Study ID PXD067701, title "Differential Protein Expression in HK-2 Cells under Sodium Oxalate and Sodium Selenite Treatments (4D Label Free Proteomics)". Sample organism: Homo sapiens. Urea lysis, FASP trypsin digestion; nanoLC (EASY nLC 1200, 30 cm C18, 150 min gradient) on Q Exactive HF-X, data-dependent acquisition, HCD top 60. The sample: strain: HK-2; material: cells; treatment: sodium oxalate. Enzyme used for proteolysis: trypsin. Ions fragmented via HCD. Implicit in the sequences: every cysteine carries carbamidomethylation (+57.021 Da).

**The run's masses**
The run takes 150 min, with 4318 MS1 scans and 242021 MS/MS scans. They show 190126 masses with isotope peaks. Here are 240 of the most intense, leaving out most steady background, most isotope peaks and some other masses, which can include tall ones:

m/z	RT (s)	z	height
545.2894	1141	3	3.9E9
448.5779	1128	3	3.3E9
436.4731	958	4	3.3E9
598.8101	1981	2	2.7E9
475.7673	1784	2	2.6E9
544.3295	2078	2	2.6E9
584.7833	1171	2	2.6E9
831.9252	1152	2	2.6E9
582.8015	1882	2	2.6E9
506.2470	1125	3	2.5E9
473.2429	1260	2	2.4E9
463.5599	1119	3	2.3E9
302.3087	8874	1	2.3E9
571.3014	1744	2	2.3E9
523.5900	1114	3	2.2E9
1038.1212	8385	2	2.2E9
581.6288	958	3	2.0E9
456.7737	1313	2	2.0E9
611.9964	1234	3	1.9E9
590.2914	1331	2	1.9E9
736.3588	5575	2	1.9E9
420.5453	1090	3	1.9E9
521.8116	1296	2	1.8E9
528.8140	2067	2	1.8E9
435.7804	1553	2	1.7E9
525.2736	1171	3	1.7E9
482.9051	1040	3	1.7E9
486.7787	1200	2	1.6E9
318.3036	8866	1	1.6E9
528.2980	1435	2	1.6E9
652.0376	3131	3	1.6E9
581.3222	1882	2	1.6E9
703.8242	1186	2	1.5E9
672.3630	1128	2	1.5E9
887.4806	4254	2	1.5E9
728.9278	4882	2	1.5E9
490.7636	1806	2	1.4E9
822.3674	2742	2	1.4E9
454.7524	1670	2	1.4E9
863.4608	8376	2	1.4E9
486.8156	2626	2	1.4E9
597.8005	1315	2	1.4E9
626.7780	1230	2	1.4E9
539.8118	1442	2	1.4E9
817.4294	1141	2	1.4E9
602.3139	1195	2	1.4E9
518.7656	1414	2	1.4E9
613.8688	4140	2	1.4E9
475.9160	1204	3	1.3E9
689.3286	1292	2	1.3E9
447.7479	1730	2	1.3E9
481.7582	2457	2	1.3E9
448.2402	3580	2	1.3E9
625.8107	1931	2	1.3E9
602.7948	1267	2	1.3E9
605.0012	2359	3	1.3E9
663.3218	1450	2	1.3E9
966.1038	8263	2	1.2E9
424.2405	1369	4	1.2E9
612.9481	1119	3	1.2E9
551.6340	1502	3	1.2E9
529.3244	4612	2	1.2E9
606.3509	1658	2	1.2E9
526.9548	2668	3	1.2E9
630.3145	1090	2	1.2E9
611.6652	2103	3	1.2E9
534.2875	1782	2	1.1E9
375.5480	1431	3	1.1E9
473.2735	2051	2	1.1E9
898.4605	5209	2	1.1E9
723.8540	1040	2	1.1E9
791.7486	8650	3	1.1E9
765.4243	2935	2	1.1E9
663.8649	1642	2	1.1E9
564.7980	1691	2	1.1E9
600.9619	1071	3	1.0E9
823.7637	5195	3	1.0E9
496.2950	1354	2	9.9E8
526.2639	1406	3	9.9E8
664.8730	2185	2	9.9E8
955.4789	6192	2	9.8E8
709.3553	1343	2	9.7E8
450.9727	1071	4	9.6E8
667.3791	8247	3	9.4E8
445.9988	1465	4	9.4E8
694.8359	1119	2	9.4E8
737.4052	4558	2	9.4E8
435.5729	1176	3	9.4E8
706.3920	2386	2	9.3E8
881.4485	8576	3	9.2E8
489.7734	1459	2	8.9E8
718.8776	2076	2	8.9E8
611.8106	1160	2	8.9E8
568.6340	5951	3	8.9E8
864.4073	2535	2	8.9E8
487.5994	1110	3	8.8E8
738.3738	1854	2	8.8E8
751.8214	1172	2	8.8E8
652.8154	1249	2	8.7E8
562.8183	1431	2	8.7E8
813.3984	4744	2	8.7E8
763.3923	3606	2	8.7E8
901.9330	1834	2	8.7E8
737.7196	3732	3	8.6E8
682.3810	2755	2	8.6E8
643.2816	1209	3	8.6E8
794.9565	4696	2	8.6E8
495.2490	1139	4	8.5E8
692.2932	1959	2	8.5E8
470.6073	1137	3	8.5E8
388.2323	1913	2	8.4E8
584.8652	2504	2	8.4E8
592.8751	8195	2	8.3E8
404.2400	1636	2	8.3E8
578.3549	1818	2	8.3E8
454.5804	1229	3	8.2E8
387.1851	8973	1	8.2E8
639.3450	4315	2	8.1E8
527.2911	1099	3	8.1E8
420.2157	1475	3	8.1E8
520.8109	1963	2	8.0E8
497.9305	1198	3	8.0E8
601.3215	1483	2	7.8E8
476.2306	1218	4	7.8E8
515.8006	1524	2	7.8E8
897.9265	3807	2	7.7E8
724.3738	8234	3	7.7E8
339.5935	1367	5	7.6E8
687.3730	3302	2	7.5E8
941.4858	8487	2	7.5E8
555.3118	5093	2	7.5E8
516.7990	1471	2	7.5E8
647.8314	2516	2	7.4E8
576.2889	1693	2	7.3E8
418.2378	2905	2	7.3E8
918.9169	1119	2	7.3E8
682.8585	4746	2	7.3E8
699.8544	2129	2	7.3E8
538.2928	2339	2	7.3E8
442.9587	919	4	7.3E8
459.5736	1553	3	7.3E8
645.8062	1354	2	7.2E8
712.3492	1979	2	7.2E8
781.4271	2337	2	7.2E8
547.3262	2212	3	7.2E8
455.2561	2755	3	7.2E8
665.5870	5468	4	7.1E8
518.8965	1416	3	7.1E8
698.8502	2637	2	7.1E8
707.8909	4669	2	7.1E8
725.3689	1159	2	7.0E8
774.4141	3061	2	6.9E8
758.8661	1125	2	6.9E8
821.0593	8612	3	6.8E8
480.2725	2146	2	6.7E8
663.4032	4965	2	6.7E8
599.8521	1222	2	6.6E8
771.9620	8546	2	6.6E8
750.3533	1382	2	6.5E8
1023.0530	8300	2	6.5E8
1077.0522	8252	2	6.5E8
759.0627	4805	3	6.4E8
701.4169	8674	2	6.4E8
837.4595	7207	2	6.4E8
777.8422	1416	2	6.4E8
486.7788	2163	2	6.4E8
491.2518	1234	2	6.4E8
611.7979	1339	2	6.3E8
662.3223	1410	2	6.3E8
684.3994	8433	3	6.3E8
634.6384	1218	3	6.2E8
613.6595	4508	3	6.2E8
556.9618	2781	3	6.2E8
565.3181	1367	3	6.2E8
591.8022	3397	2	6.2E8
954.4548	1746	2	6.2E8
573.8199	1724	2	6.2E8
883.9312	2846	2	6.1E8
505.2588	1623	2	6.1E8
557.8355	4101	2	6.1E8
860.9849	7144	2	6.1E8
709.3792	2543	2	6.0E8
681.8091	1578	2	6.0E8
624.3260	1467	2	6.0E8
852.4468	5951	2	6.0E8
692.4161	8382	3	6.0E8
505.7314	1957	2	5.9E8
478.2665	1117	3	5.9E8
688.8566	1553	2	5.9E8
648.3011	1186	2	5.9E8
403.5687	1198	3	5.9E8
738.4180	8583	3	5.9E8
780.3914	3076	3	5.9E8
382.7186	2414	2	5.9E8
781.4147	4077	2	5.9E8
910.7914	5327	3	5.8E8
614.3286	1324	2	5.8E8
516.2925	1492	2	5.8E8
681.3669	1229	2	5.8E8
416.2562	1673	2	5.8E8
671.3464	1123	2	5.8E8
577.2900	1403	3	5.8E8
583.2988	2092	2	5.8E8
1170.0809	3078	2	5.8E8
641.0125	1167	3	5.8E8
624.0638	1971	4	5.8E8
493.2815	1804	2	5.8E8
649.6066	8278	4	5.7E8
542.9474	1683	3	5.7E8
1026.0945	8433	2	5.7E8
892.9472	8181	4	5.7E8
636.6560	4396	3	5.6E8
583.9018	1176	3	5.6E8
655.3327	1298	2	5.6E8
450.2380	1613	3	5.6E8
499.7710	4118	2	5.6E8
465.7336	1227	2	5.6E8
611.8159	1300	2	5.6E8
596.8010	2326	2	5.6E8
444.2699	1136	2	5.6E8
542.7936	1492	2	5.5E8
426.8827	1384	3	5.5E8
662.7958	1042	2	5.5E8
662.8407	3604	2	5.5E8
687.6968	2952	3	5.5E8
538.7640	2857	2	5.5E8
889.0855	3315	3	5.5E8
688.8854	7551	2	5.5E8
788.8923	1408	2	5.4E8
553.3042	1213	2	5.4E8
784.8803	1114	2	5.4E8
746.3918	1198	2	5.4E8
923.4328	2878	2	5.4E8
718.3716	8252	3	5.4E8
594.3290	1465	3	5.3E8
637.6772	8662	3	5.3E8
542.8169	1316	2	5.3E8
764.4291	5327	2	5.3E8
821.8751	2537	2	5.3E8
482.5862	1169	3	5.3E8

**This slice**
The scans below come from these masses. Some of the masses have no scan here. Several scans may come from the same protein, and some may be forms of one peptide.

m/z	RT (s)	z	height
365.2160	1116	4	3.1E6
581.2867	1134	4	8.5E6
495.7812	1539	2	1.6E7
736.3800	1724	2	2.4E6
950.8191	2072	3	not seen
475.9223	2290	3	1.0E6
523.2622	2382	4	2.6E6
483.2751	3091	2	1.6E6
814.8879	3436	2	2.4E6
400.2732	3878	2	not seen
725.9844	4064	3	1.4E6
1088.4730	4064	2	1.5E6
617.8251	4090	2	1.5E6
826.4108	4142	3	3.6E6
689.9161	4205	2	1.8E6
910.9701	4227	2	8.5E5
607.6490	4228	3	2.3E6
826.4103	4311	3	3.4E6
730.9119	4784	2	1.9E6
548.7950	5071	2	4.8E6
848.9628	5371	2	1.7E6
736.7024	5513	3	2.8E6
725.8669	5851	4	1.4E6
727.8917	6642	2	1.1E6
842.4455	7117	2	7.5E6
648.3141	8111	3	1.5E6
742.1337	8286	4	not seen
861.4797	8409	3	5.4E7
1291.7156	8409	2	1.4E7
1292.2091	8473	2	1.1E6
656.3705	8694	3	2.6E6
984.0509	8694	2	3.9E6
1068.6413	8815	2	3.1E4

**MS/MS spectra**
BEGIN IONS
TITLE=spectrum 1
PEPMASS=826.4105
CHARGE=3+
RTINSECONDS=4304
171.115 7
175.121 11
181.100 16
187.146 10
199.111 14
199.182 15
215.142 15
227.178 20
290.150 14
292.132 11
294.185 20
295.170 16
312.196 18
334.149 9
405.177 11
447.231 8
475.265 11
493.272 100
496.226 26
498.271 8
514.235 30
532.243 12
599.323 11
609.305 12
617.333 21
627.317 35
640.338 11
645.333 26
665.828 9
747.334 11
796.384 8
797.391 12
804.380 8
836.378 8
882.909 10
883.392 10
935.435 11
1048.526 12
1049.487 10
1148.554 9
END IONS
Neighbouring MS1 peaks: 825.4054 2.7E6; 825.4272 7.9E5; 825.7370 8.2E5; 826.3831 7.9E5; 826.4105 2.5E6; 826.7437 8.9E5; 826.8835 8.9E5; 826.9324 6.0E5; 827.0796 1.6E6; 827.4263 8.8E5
Potential peptides: no reliable match

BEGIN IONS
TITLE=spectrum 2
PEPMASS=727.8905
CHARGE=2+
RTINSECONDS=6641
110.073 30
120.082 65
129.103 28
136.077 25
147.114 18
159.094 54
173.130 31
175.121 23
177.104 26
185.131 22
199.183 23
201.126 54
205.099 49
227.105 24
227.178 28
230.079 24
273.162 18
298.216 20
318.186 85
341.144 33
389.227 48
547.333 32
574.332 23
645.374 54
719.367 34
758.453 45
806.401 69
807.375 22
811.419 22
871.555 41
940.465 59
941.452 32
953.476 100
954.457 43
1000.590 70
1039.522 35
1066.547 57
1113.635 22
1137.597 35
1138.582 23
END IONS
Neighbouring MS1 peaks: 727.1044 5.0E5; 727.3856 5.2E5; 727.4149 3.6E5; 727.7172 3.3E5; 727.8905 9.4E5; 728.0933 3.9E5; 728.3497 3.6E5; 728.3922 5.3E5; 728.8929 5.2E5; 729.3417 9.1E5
Potential peptides:
1. GFLALFSGDTGEIK	0.99
Protein: RuvB-like 2 (RUVBL2, Q9Y230)
Interpreted peaks: 147.114 (y1 +K), 719.367 (y7), 806.401 (y8 +S), 953.476 (y9 +F), 1066.547 (y10 +L), 1137.597 (y11 +A), 205.099 (b2 +GF), 318.186 (b3 +L), 389.227 (b4 +A), 129.103 (y1-H2O), 177.104 (a2), 298.216 (LAL internal), 120.082 (imm F)

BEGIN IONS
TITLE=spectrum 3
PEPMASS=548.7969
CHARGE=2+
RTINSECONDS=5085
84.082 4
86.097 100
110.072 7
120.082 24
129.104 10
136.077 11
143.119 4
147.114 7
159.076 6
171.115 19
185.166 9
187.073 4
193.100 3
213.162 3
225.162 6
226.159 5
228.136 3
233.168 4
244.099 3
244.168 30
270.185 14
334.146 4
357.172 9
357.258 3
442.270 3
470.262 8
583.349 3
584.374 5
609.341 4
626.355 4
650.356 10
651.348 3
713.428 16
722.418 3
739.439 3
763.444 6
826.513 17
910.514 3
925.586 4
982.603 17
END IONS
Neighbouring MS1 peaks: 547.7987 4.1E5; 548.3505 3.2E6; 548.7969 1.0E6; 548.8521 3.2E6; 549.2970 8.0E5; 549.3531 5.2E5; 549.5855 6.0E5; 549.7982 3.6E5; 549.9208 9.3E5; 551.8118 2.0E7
Potential peptides:
1. DAFLFNELK	0.60
2. something unlisted	0.40
Protein: RuvB-like 2 (RUVBL2, Q9Y230), if the peptide is right
Interpreted peaks: 147.114 (y1 +K), 650.356 (y5), 763.444 (y6 +L), 910.514 (y7 +F), 187.073 (b2 +DA), 334.146 (b3 +F), 129.104 (y1-H2O), 159.076 (a2), 84.082 (imm K-NH3), 86.097 (imm L/I), 120.082 (imm F)

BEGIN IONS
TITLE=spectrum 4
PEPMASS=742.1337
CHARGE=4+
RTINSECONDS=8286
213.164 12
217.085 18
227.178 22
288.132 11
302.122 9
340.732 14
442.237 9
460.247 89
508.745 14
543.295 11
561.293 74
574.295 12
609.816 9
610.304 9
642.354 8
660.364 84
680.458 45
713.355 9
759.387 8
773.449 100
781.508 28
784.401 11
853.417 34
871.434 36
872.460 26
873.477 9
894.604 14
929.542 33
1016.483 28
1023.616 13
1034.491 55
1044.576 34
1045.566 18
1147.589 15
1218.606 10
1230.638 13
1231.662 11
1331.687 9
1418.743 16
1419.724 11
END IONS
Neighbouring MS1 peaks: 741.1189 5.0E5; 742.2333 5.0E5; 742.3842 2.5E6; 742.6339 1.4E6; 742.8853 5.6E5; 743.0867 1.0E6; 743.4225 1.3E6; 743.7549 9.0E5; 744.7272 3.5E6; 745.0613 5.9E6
Potential peptides:
1. ILGQEGDASYLASEISTWDGVIVTPSEK	0.90
Protein: Interleukin enhancer-binding factor 2 (ILF2, Q12905)
Interpreted peaks: 460.247 (y4), 561.293 (y5 +T), 660.364 (y6 +V), 773.449 (y7 +I), 929.542 (y9 +GV), 1044.576 (y10 +D), 1331.687 (y12 +TW), 1418.743 (y13 +S), 227.178 (b2 +IL), 713.355 (b7), 784.401 (b8 +A), 871.434 (b9 +S), 1034.491 (b10 +Y), 1218.606 (b12 +LA), 442.237 (y4-H2O), 642.354 (y6-H2O), 853.417 (b9-H2O), 1016.483 (b10-H2O), 213.164 (VI internal), 217.085 (SE internal)

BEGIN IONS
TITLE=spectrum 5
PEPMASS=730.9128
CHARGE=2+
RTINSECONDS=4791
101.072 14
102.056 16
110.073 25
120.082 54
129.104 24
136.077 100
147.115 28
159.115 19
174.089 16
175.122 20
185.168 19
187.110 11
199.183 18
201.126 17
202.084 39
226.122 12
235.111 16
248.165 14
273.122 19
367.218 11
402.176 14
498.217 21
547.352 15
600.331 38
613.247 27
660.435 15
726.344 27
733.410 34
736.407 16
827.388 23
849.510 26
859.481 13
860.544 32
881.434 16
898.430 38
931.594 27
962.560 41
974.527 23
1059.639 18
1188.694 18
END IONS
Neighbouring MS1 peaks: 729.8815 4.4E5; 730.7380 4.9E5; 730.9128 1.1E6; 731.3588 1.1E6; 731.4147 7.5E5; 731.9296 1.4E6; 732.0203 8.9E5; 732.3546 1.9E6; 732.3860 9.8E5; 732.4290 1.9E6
Potential peptides:
1. NSAEQASILSLVTK	0.99
Protein: Interleukin enhancer-binding factor 2 (ILF2, Q12905)
Interpreted peaks: 147.115 (y1 +K), 248.165 (y2 +T), 547.352 (y5 +SLV), 660.435 (y6 +L), 860.544 (y8 +SI), 931.594 (y9 +A), 1059.639 (y10 +Q), 1188.694 (y11 +E), 202.084 (b2 +NS), 273.122 (b3 +A), 129.104 (y1-H2O), 174.089 (a2), 101.072 (imm Q), 102.056 (imm E)

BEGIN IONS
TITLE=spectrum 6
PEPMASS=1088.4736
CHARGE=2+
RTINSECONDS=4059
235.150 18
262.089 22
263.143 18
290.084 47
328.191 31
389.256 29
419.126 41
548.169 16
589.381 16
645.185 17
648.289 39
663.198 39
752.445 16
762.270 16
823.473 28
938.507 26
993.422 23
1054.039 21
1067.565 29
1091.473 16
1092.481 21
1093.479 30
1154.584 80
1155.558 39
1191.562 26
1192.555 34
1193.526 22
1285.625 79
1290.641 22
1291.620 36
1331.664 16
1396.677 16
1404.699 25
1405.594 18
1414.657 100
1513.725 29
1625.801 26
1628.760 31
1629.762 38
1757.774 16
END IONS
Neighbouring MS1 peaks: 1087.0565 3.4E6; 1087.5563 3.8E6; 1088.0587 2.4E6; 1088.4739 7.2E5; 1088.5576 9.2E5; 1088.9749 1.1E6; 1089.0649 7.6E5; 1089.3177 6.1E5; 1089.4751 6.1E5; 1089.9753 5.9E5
Potential peptides:
1. CEEEDVEMSEDAYTVLTR	0.99
Protein: RuvB-like 2 (RUVBL2, Q9Y230)
Interpreted peaks: 389.256 (y3 +LTR), 589.381 (y5 +TV), 752.445 (y6 +Y), 823.473 (y7 +A), 938.507 (y8 +D), 1067.565 (y9 +E), 1154.584 (y10 +S), 1285.625 (y11 +M), 1414.657 (y12 +E), 1513.725 (y13 +V), 1628.760 (y14 +D), 1757.774 (y15 +E), 290.084 (b2 +CE), 419.126 (b3 +E), 548.169 (b4 +E), 663.198 (b5 +D), 762.270 (b6 +V), 1396.677 (y12-H2O), 645.185 (b5-H2O), 262.089 (a2), 1629.762 (y14 M+1)

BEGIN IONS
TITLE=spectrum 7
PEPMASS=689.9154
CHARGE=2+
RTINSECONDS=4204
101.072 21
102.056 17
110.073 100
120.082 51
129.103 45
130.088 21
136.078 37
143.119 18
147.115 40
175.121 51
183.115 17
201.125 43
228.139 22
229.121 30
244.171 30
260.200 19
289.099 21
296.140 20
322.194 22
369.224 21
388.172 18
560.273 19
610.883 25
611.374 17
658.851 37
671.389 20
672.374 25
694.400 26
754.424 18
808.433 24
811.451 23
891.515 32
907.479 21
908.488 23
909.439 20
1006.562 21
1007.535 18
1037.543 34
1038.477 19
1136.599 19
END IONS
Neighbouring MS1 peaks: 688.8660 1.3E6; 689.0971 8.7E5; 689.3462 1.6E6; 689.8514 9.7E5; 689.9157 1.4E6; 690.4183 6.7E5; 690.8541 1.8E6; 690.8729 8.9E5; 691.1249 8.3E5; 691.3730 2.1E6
Potential peptides:
1. TGHNVADLVVILK	0.85
2. something unlisted	0.15
Protein: Interleukin enhancer-binding factor 2 (ILF2, Q12905)
Interpreted peaks: 147.115 (y1 +K), 260.200 (y2 +L), 610.883 (y11 2+), 296.140 (b3 +TGH), 907.479 (b9), 129.103 (y1-H2O), 130.088 (y1-NH3), 110.073 (imm H), 908.488 (b9 M+1)

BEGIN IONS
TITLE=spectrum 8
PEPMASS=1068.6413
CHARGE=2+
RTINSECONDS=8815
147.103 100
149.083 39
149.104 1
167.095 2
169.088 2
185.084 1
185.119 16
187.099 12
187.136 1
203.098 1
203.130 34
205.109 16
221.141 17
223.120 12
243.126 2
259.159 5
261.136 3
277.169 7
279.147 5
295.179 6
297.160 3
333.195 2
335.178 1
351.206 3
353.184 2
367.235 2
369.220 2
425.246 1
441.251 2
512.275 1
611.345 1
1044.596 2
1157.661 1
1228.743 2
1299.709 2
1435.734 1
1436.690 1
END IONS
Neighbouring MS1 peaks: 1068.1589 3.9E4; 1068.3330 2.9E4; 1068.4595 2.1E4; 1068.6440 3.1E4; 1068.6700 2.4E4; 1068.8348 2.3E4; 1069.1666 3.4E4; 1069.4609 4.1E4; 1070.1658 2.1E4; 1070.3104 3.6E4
Potential peptides:
1. ILPTLEAVAALGNK[+43.0058]VVESLR	0.25
2. something unlisted	0.75
Protein: Interleukin enhancer-binding factor 2 (ILF2, Q12905), if the peptide is right
Interpreted peaks: 1044.596 (y9), 1157.661 (y10 +L)

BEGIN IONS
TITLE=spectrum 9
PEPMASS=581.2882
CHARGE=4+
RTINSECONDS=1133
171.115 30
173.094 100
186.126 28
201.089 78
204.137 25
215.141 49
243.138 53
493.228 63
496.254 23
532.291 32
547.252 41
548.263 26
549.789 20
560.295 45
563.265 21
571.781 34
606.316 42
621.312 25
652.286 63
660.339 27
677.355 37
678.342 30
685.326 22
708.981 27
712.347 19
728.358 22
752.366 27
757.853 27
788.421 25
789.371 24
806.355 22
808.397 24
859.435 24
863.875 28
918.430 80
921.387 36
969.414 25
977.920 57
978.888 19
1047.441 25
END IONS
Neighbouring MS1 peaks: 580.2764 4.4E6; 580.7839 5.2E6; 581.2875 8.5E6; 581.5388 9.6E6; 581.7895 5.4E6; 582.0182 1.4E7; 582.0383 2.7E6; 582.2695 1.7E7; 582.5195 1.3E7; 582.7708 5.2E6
Potential peptides:
1. GAEGKPPGHSSHVLCMAISSDGK	0.90
Protein: U3 small nucleolar RNA-interacting protein 2 (RRP9, O43818)
Interpreted peaks: 204.137 (y2 +GK), 493.228 (y5 +SSD), 606.316 (y6 +I), 677.355 (y7 +A), 808.397 (y8 +M), 571.781 (b12 2+), 621.312 (b13 2+ +V), 186.126 (y2-H2O), 660.339 (y7-NH3), 563.265 (b12-NH3 2+)

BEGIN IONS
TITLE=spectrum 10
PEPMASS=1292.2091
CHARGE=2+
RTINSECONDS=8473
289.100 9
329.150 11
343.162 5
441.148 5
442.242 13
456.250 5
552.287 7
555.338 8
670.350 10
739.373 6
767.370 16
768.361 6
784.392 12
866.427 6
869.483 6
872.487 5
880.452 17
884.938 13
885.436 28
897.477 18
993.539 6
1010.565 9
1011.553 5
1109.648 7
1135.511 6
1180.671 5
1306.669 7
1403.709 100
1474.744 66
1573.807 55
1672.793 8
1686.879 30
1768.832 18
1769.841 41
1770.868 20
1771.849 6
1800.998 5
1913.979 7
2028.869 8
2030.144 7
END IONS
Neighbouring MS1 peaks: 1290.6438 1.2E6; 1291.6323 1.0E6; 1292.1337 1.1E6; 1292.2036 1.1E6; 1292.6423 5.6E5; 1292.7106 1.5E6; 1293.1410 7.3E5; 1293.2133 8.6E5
Potential peptides:
1. IN[+0.9840]NVIDNLIVAPGTFEVQIEEVR	0.45
2. INN[+0.9840]VIDNLIVAPGTFEVQIEEVR	0.40
Protein: Interleukin enhancer-binding factor 2 (ILF2, Q12905)
Interpreted peaks (best match): 872.487 (y7), 1306.669 (y11), 1403.709 (y12 +P), 1474.744 (y13 +A), 1573.807 (y14 +V), 1686.879 (y15 +I), 343.162 (b3 +IN[+0.9840]N), 670.350 (b6 +VID), 784.392 (b7 +N), 897.477 (b8 +L), 1010.565 (b9 +I), 1180.671 (b11 +VA), 767.370 (b7-NH3), 880.452 (b8-NH3), 993.539 (b9-NH3), 456.250 (IDNL internal)

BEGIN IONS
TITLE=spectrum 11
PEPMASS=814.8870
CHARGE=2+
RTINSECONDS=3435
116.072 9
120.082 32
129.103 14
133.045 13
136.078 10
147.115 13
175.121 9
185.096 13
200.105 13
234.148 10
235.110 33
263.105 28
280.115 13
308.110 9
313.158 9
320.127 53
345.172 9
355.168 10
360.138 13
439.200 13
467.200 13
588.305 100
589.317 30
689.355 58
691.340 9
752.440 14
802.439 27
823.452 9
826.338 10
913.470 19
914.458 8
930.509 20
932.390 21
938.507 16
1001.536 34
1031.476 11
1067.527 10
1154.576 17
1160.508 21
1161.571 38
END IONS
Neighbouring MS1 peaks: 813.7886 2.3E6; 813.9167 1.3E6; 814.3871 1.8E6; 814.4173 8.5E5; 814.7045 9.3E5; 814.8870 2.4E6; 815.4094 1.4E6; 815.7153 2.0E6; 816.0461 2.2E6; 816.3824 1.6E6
Compared with scan 6, this peptide measures about 547.17 Da lighter. Recurring here: that scan's y6, y8 and y10.
Potential peptides:
1. DVEMSEDAYTVLTR	0.85
2. something unlisted	0.15
Protein: RuvB-like 2 (RUVBL2, Q9Y230)
Interpreted peaks: 175.121 (y1 +R), 752.440 (y6), 938.507 (y8 +DA), 1067.527 (y9 +E), 1154.576 (y10 +S), 136.078 (imm Y)

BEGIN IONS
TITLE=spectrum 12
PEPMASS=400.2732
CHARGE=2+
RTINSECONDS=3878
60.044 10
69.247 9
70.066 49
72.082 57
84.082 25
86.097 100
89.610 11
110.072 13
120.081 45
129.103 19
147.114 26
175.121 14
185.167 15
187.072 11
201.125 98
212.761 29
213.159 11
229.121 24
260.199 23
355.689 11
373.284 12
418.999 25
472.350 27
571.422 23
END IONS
Potential peptides:
1. DLVVILK	0.99
Protein: Interleukin enhancer-binding factor 2 (ILF2, Q12905)
Interpreted peaks: 147.114 (y1 +K), 260.199 (y2 +L), 373.284 (y3 +I), 472.350 (y4 +V), 571.422 (y5 +V), 229.121 (b2 +DL), 129.103 (y1-H2O), 201.125 (a2), 72.082 (imm V), 84.082 (imm K-NH3), 86.097 (imm L/I)

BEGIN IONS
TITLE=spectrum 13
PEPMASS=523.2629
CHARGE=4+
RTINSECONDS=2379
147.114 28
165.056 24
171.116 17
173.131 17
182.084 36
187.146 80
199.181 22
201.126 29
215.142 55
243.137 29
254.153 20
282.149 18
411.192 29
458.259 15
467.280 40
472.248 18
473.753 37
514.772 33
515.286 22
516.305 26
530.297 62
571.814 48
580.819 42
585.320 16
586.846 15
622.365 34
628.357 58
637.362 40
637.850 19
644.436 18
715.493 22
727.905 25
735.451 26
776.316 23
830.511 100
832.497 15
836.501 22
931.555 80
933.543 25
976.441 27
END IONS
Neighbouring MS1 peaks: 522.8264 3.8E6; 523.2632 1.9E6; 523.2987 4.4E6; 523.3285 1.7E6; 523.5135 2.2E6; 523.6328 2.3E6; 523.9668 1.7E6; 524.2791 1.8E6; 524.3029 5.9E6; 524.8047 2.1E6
Potential peptides:
1. IIEKDVMEGVTVDDHMMK	0.60
2. something unlisted	0.40
Protein: DBIRD complex subunit ZNF326 (ZNF326, Q5BKZ1), if the peptide is right
Interpreted peaks: 147.114 (y1 +K), 776.316 (y6), 976.441 (y8 +TV), 467.280 (b4-NH3), 199.181 (a2)

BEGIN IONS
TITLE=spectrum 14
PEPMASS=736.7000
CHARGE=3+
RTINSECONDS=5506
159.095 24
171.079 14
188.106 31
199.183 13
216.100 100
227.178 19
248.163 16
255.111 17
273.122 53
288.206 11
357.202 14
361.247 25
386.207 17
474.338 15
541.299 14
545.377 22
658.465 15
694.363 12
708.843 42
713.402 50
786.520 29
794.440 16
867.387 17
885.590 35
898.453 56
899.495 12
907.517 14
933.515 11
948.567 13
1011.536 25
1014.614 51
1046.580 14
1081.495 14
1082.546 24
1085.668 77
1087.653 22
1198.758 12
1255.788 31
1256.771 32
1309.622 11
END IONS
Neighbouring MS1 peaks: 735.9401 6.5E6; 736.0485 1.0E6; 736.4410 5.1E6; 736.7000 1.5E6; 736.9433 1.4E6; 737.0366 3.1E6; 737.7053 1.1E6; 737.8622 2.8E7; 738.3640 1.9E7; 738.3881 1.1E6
Potential peptides:
1. AEHSVDIDVDIDWPIAEQR	0.60
2. something unlisted	0.40
Protein: N-acylneuraminate cytidylyltransferase (CMAS, Q8NFW8), if the peptide is right
Interpreted peaks: 713.402 (y6), 357.202 (y6 2+), 867.387 (b8), 1081.495 (b10 +VD)

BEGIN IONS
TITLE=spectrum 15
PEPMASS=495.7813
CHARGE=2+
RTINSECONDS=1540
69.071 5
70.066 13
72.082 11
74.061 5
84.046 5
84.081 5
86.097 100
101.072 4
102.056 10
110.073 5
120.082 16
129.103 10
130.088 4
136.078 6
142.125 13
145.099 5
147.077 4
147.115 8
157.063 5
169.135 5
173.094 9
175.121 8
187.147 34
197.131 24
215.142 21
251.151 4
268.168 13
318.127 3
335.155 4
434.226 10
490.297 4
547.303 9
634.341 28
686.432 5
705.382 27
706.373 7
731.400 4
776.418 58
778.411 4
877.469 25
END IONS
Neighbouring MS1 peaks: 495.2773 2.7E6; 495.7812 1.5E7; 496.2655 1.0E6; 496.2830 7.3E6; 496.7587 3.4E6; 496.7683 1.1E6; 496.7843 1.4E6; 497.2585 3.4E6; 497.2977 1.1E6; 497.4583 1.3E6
Potential peptides:
1. ITAASLVCR	0.99
Protein: RuvB-like 2 (RUVBL2, Q9Y230)
Interpreted peaks: 175.121 (y1 +R), 335.155 (y2 +C), 434.226 (y3 +V), 634.341 (y5 +SL), 705.382 (y6 +A), 776.418 (y7 +A), 877.469 (y8 +T), 215.142 (b2 +IT), 318.127 (y2-NH3), 197.131 (b2-H2O), 268.168 (b3-H2O), 187.147 (a2), 145.099 (TA-CO internal), 173.094 (TA internal), 72.082 (imm V), 74.061 (imm T), 86.097 (imm L/I)

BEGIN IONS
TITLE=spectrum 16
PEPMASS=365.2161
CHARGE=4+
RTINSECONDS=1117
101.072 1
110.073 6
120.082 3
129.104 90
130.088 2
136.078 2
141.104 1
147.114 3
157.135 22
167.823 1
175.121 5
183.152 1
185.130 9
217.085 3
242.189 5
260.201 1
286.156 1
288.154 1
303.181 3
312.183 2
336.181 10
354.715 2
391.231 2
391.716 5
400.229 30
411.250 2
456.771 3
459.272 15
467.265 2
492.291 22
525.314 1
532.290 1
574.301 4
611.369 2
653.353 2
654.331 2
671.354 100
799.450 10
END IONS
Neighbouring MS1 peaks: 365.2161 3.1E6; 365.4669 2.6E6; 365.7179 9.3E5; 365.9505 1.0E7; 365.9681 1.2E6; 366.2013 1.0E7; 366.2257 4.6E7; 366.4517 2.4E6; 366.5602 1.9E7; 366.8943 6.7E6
Potential peptides:
1. IPALHSSVQQHLK	0.75
2. something unlisted	0.25
Protein: DBIRD complex subunit ZNF326 (ZNF326, Q5BKZ1), if the peptide is right
Interpreted peaks: 147.114 (y1 +K), 260.201 (y2 +L), 525.314 (y4 +QH), 532.290 (y9 2+), 467.265 (b9 2+), 129.104 (y1-H2O), 130.088 (y1-NH3), 242.189 (y2-H2O), 183.152 (a2), 101.072 (imm Q), 110.073 (imm H)

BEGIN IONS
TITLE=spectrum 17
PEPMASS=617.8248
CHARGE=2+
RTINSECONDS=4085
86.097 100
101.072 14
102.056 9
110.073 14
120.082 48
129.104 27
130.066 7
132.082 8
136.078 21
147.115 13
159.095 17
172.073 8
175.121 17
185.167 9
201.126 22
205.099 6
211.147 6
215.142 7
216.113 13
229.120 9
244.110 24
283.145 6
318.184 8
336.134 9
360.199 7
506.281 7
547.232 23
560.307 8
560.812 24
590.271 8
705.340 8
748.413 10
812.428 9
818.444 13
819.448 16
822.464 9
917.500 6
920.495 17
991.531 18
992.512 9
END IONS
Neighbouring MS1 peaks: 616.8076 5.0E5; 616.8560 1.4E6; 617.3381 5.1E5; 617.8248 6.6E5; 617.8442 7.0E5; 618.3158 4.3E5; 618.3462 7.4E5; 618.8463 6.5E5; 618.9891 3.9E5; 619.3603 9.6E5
Potential peptides:
1. GWATAELIMSR	0.99
Protein: BOS complex subunit TMEM147 (TMEM147, Q9BVK8)
Interpreted peaks: 175.121 (y1 +R), 506.281 (y4 +IMS), 748.413 (y6 +EL), 819.448 (y7 +A), 920.495 (y8 +T), 991.531 (y9 +A), 244.110 (b2 +GW), 216.113 (a2), 86.097 (imm L/I), 102.056 (imm E), 159.095 (imm W)

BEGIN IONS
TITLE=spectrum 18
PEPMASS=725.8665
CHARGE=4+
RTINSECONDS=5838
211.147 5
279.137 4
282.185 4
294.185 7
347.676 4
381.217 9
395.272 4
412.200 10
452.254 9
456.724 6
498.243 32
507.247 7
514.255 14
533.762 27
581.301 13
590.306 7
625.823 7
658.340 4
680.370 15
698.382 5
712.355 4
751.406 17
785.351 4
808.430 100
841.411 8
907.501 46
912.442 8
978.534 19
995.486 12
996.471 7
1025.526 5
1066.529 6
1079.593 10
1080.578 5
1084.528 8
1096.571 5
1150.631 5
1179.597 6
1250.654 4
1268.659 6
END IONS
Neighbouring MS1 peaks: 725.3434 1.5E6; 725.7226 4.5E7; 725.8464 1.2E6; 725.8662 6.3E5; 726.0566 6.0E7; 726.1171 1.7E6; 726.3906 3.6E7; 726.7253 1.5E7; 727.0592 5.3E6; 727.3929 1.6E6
Potential peptides: no reliable match

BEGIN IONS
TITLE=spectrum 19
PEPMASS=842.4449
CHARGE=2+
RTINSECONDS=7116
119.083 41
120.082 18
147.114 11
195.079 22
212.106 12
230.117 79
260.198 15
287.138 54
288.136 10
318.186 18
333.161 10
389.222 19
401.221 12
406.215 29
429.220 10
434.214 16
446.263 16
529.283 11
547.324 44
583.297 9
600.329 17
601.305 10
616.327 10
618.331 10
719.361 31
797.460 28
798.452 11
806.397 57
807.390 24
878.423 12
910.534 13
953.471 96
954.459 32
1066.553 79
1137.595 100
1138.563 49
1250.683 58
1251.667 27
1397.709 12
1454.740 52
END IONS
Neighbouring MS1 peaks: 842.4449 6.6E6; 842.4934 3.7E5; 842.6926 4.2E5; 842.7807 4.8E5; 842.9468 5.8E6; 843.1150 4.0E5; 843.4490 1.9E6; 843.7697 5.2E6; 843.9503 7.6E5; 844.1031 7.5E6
Against scan 2, the neutral mass is about 229.11 Da heavier. Shared peaks include scan 2's y1, y7, y8, y9, y10 and y11. Moved by the same mass: scan 2's b2 to 434.214 (b4 here), b4 to 618.331 (b6 here).
Potential peptides:
1. TQGFLALFSGDTGEIK	0.99
Protein: RuvB-like 2 (RUVBL2, Q9Y230)
Interpreted peaks: 147.114 (y1 +K), 260.198 (y2 +I), 446.263 (y4 +GE), 547.324 (y5 +T), 719.361 (y7 +GD), 806.397 (y8 +S), 953.471 (y9 +F), 1066.553 (y10 +L), 1137.595 (y11 +A), 1250.683 (y12 +L), 1397.709 (y13 +F), 1454.740 (y14 +G), 230.117 (b2 +TQ), 287.138 (b3 +G), 434.214 (b4 +F), 618.331 (b6 +LA), 212.106 (b2-H2O), 529.283 (b5-H2O), 600.329 (b6-H2O), 601.305 (b6-NH3), 406.215 (a4), 318.186 (GFL internal), 333.161 (QGF internal), 389.222 (GFLA internal), 120.082 (imm F)

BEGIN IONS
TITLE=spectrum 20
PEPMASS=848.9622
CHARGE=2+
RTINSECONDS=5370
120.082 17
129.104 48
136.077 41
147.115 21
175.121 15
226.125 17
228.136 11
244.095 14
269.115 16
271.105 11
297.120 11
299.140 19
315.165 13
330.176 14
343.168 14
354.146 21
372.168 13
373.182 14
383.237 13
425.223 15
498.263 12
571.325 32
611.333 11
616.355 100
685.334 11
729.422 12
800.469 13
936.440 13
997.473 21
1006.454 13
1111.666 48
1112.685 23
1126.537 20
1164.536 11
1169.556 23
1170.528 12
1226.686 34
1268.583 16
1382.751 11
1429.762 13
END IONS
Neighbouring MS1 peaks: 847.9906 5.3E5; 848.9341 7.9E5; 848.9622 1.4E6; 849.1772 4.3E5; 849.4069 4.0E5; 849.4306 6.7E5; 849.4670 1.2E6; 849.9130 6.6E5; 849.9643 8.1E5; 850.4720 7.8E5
Potential peptides:
1. ENAGVDPTLAIPMIQK	0.99
Protein: G-patch domain and KOW motifs-containing protein (GPKOW, Q92917)
Interpreted peaks: 147.115 (y1 +K), 616.355 (y5), 729.422 (y6 +I), 800.469 (y7 +A), 1111.666 (y10 +PTL), 1226.686 (y11 +D), 1382.751 (y13 +GV), 244.095 (b2 +EN), 129.104 (y1-H2O), 297.120 (b3-H2O), 354.146 (b4-H2O), 228.136 (AGV internal)

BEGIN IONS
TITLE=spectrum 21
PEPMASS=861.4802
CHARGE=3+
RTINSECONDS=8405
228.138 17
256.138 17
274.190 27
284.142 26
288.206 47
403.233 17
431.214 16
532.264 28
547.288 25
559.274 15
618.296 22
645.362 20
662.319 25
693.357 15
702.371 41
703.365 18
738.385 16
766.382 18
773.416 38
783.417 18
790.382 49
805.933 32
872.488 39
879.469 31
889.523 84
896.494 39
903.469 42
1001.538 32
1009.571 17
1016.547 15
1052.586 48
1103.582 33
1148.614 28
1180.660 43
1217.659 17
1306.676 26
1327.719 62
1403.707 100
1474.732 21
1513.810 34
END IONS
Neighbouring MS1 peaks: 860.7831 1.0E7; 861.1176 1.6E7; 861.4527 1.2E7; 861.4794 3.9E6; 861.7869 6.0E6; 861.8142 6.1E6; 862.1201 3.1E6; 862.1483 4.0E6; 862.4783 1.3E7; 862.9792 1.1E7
Potential peptides:
1. INNVIDNLIVAPGTFEVQIEEVR	0.99
Protein: Interleukin enhancer-binding factor 2 (ILF2, Q12905)
Interpreted peaks: 274.190 (y2 +VR), 403.233 (y3 +E), 532.264 (y4 +E), 645.362 (y5 +I), 773.416 (y6 +Q), 872.488 (y7 +V), 1001.538 (y8 +E), 1148.614 (y9 +F), 1306.676 (y11 +GT), 1403.707 (y12 +P), 702.371 (y12 2+), 1474.732 (y13 +A), 228.138 (b2 +IN), 783.417 (b7), 896.494 (b8 +L), 1009.571 (b9 +I), 693.357 (y12-H2O 2+), 766.382 (b7-NH3), 879.469 (b8-NH3)
Further peaks fit a co-eluting peptide: NDFQLIGIQDGYLSLLQDSGEVR (3+, m/z 860.78): 547.288 (y5), 618.296 (b5), 662.319 (y6), 1016.547 (y9), 1103.582 (y10)

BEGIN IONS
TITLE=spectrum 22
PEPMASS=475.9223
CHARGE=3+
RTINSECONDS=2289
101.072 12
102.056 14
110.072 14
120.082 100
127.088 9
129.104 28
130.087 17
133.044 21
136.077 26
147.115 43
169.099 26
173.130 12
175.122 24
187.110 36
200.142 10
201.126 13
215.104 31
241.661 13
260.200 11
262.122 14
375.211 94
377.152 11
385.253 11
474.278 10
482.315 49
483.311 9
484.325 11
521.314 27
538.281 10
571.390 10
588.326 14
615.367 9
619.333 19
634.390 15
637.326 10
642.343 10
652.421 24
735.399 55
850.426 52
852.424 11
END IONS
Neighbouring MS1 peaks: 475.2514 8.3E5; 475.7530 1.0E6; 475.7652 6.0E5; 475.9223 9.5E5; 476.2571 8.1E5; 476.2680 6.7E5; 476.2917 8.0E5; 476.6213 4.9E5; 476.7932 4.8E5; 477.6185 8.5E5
Potential peptides:
1. EVHATVFCPPLR	0.80
2. something unlisted	0.20
Protein: Rho GTPase-activating protein 4 (ARHGAP4, P98171), if the peptide is right
Interpreted peaks: 175.122 (y1 +R), 385.253 (y3 +PL), 482.315 (y4 +P), 241.661 (y4 2+), 642.343 (y5 +C), 637.326 (b6), 619.333 (b6-H2O), 102.056 (a1), 201.126 (a2), 110.072 (imm H), 120.082 (imm F), 133.044 (imm C(cam))

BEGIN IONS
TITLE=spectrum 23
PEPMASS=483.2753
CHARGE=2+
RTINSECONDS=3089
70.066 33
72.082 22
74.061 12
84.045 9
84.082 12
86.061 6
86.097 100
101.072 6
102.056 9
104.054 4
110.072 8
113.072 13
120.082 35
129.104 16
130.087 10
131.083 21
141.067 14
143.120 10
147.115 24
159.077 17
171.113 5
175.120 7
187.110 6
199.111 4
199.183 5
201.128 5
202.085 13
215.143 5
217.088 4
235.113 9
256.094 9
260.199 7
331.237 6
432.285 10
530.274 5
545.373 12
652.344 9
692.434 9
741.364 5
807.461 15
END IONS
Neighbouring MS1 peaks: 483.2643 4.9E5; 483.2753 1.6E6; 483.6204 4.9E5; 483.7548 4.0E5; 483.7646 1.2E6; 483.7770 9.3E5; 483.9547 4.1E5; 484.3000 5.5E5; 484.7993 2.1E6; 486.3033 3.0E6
Potential peptides:
1. GTDFLTAIK	0.99
Protein: Tubulin-specific chaperone E (TBCE, Q15813)
Interpreted peaks: 147.115 (y1 +K), 260.199 (y2 +I), 331.237 (y3 +A), 432.285 (y4 +T), 545.373 (y5 +L), 692.434 (y6 +F), 807.461 (y7 +D), 159.077 (b2 +GT), 129.104 (y1-H2O), 130.087 (y1-NH3), 141.067 (b2-H2O), 256.094 (b3-H2O), 131.083 (a2), 74.061 (imm T), 84.082 (imm K-NH3), 86.097 (imm L/I), 120.082 (imm F)

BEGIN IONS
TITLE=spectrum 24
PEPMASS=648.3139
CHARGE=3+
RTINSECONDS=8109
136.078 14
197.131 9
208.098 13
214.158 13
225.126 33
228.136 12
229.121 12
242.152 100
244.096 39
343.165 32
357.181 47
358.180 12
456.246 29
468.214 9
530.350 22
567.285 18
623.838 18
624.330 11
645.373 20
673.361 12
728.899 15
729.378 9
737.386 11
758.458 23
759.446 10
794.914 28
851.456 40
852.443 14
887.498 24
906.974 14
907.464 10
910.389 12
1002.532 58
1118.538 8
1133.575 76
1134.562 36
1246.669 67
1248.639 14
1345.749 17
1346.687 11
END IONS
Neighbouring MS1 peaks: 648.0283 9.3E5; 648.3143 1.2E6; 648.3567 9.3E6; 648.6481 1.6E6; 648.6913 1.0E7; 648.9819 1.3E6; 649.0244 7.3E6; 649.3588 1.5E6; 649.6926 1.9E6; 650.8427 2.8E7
Potential peptides:
1. HIPFDFYLCEMAFPR	0.45
2. something unlisted	0.55
Protein: Interleukin enhancer-binding factor 2 (ILF2, Q12905), if the peptide is right
Interpreted peaks: 910.389 (y7), 136.078 (imm Y)

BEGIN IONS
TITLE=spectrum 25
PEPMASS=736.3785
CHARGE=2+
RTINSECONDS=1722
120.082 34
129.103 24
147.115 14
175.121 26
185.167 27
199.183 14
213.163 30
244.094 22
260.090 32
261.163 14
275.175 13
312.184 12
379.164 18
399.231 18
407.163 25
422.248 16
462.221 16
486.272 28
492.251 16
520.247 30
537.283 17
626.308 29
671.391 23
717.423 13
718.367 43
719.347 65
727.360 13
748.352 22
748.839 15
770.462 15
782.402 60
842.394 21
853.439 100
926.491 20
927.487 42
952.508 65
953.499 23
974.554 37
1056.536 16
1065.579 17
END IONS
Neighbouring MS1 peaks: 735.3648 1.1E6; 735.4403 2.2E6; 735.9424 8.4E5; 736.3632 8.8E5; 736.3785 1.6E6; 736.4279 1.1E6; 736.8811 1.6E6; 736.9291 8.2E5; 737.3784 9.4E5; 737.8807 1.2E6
Potential peptides:
1. SGDFLVAGVGQEHR	0.99
Protein: U3 small nucleolar RNA-interacting protein 2 (RRP9, O43818)
Interpreted peaks: 175.121 (y1 +R), 312.184 (y2 +H), 626.308 (y5 +GQE), 782.402 (y7 +GV), 853.439 (y8 +A), 952.508 (y9 +V), 260.090 (b3 +SGD), 407.163 (b4 +F), 520.247 (b5 +L), 379.164 (a4), 492.251 (a5), 120.082 (imm F)

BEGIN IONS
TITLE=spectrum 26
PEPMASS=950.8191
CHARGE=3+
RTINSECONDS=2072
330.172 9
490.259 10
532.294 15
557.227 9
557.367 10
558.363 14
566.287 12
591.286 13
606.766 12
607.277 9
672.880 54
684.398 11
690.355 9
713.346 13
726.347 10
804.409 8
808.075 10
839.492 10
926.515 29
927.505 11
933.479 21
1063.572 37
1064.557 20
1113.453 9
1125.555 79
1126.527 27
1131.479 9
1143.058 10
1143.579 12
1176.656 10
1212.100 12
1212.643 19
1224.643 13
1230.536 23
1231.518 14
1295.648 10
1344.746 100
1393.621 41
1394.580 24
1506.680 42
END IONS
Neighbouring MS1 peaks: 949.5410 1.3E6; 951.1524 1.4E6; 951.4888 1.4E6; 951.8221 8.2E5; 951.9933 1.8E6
Potential peptides:
1. VETVHCSACSVYIPALHSSVQQHLK	0.90
Protein: DBIRD complex subunit ZNF326 (ZNF326, Q5BKZ1)
Interpreted peaks: 839.492 (y7), 926.515 (y8 +S), 1063.572 (y9 +H), 532.294 (y9 2+), 1176.656 (y10 +L), 1344.746 (y12 +PA), 672.880 (y12 2+), 1143.058 (y20 2+), 330.172 (b3 +VET), 1131.479 (b10), 1230.536 (b11 +V), 1506.680 (b13 +YI), 1113.453 (b10-H2O), 557.227 (b10-H2O 2+), 606.766 (b11-H2O 2+)

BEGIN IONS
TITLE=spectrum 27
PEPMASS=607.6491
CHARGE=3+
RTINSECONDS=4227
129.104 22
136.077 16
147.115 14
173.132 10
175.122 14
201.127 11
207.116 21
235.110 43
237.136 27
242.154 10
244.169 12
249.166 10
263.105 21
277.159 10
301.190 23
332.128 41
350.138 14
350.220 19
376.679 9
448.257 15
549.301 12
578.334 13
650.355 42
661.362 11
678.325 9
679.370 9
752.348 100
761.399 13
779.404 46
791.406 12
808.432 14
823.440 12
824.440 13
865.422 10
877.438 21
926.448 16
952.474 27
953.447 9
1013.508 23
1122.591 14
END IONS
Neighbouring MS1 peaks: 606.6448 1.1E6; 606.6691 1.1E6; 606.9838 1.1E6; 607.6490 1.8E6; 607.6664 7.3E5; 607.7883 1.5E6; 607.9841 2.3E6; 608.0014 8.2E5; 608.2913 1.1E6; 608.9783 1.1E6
Potential peptides:
1. VHILDTESFETTFGPK	0.99
Protein: Nucleolar GTP-binding protein 2 (GNL2, Q13823)
Interpreted peaks: 147.115 (y1 +K), 244.169 (y2 +P), 301.190 (y3 +G), 448.257 (y4 +F), 549.301 (y5 +T), 650.355 (y6 +T), 779.404 (y7 +E), 926.448 (y8 +F), 1013.508 (y9 +S), 237.136 (b2 +VH), 350.220 (b3 +I), 578.334 (b5 +LD), 679.370 (b6 +T), 808.432 (b7 +E), 129.104 (y1-H2O), 761.399 (y7-H2O), 661.362 (b6-H2O), 877.438 (b8-H2O), 678.325 (b12-H2O 2+), 207.116 (SF-CO internal), 235.110 (SF internal)

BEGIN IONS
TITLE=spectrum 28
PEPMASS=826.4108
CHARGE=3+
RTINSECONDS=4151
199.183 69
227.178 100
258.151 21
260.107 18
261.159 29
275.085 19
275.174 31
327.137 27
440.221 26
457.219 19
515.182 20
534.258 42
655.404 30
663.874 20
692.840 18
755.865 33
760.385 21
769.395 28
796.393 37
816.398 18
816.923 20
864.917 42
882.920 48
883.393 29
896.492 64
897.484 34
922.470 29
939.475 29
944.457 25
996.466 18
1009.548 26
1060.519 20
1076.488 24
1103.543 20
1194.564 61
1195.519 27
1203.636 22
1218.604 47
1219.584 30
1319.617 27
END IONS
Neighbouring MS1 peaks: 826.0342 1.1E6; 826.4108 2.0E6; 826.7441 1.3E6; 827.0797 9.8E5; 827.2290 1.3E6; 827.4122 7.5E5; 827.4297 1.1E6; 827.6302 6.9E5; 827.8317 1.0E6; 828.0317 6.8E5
Potential peptides:
1. LLVCNIDGCLTN[+0.9840]GHIYVSGDQK	0.90
Protein: N-acylneuraminate cytidylyltransferase (CMAS, Q8NFW8)
Interpreted peaks: 275.174 (y2 +QK), 534.258 (y5 +SGD), 796.393 (y7 +YV), 996.466 (y18 2+), 1076.488 (y19 2+ +C), 227.178 (b2 +LL), 258.151 (y2-NH3), 199.183 (a2)

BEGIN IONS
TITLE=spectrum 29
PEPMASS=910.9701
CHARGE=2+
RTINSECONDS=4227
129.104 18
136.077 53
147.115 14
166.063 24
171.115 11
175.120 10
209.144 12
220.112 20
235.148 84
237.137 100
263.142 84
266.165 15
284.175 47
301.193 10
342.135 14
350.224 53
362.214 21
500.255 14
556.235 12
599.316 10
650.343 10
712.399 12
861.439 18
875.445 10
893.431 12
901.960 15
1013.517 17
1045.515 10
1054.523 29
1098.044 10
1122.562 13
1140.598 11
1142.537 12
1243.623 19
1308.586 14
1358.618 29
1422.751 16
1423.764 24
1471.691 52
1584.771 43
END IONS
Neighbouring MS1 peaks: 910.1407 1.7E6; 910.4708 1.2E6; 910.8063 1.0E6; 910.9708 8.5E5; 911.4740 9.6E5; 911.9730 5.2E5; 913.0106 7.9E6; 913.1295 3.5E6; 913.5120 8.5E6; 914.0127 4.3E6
The same neutral mass as scan 27, in a different charge state and at about the same time. Shared peaks include that scan's b2, b3, y1, y3, y6 and y9.
Potential peptides:
1. VHILDTESFETTFGPK	0.99
Protein: Nucleolar GTP-binding protein 2 (GNL2, Q13823)
Interpreted peaks: 147.115 (y1 +K), 301.193 (y3 +GP), 650.343 (y6 +TTF), 1013.517 (y9 +SFE), 1142.537 (y10 +E), 1358.618 (y12 +DT), 1471.691 (y13 +L), 1584.771 (y14 +I), 861.439 (y15 2+ +H), 237.137 (b2 +VH), 350.224 (b3 +I), 129.104 (y1-H2O), 209.144 (a2), 901.960 (parent-H2O 2+)

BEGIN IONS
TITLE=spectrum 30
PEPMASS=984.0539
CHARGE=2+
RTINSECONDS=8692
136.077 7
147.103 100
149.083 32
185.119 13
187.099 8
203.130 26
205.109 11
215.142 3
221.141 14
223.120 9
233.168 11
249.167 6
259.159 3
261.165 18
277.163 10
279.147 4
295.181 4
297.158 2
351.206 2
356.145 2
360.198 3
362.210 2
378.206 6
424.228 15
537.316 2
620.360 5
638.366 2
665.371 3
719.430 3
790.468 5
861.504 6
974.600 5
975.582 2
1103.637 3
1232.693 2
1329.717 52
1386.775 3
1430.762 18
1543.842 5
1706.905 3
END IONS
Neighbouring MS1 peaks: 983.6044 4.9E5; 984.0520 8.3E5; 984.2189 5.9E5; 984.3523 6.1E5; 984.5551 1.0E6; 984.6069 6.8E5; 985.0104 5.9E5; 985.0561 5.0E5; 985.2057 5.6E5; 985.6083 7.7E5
Potential peptides:
1. FIYITPEELAAVANFIR	0.99
Protein: DDRGK domain-containing protein 1 (DDRGK1, Q96HY6)
Interpreted peaks: 620.360 (y5), 719.430 (y6 +V), 790.468 (y7 +A), 861.504 (y8 +A), 974.600 (y9 +L), 1103.637 (y10 +E), 1232.693 (y11 +E), 1329.717 (y12 +P), 665.371 (y12 2+), 1430.762 (y13 +T), 1543.842 (y14 +I), 1706.905 (y15 +Y), 261.165 (b2 +FI), 424.228 (b3 +Y), 537.316 (b4 +I), 638.366 (b5 +T), 233.168 (a2), 360.198 (YIT-H2O internal), 378.206 (YIT internal), 136.077 (imm Y)

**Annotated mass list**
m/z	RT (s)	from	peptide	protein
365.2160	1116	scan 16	IPALHSSVQQHLK (uncertain)	ZNF326, if the peptide is right
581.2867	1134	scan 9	GAEGKPPGHSSHVLCMAISSDGK	RRP9
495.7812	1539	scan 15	ITAASLVCR	RUVBL2
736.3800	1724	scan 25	SGDFLVAGVGQEHR	RRP9
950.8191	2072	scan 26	VETVHCSACSVYIPALHSSVQQHLK	ZNF326
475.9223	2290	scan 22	EVHATVFCPPLR (uncertain)	ARHGAP4, if the peptide is right
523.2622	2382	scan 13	IIEKDVMEGVTVDDHMMK (uncertain)	ZNF326, if the peptide is right
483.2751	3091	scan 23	GTDFLTAIK	TBCE
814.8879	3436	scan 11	DVEMSEDAYTVLTR	RUVBL2
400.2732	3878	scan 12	DLVVILK	ILF2
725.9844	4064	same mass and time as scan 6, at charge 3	CEEEDVEMSEDAYTVLTR	RUVBL2
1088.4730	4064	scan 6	CEEEDVEMSEDAYTVLTR	RUVBL2
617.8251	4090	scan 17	GWATAELIMSR	TMEM147
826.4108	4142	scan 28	LLVCNIDGCLTN[+0.9840]GHIYVSGDQK	CMAS
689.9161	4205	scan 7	TGHNVADLVVILK	ILF2
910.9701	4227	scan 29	VHILDTESFETTFGPK	GNL2
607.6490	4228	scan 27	VHILDTESFETTFGPK	GNL2
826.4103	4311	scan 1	not assigned	-
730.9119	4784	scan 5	NSAEQASILSLVTK	ILF2
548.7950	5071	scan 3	DAFLFNELK (uncertain)	RUVBL2, if the peptide is right
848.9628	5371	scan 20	ENAGVDPTLAIPMIQK	GPKOW
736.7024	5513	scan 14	AEHSVDIDVDIDWPIAEQR (uncertain)	CMAS, if the peptide is right
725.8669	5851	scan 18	not assigned	-
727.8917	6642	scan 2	GFLALFSGDTGEIK	RUVBL2
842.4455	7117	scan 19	TQGFLALFSGDTGEIK	RUVBL2
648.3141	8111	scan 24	HIPFDFYLCEMAFPR (only a guess)	ILF2, if the peptide is right
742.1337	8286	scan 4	ILGQEGDASYLASEISTWDGVIVTPSEK	ILF2
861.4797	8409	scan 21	INNVIDNLIVAPGTFEVQIEEVR	ILF2
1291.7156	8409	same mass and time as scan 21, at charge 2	INNVIDNLIVAPGTFEVQIEEVR	ILF2
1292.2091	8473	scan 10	IN[+0.9840]NVIDNLIVAPGTFEVQIEEVR (site uncertain)	ILF2
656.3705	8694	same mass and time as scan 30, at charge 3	FIYITPEELAAVANFIR	DDRGK1
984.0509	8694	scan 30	FIYITPEELAAVANFIR	DDRGK1
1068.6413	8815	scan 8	ILPTLEAVAALGNK[+43.0058]VVESLR (only a guess)	ILF2, if the peptide is right

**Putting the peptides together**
- Scans 2, 6, 11, 15 and 19: 5 peptides of RuvB-like 2 (RUVBL2, Q9Y230). These scans cover residues 254-269, 375-392 and 406-414 of its 463 residues. Scan 3 may belong here too.
- Scans 4, 5, 7, 10, 12 and 21: 5 peptides of Interleukin enhancer-binding factor 2 (ILF2, Q12905). These scans cover residues 67-103, 115-127 and 329-356 of its 390 residues. Scans 8 and 24 may belong here too.
- Scans 9 and 25: 2 peptides of U3 small nucleolar RNA-interacting protein 2 (RRP9, O43818). These scans cover residues 190-212 and 432-445 of its 475 residues.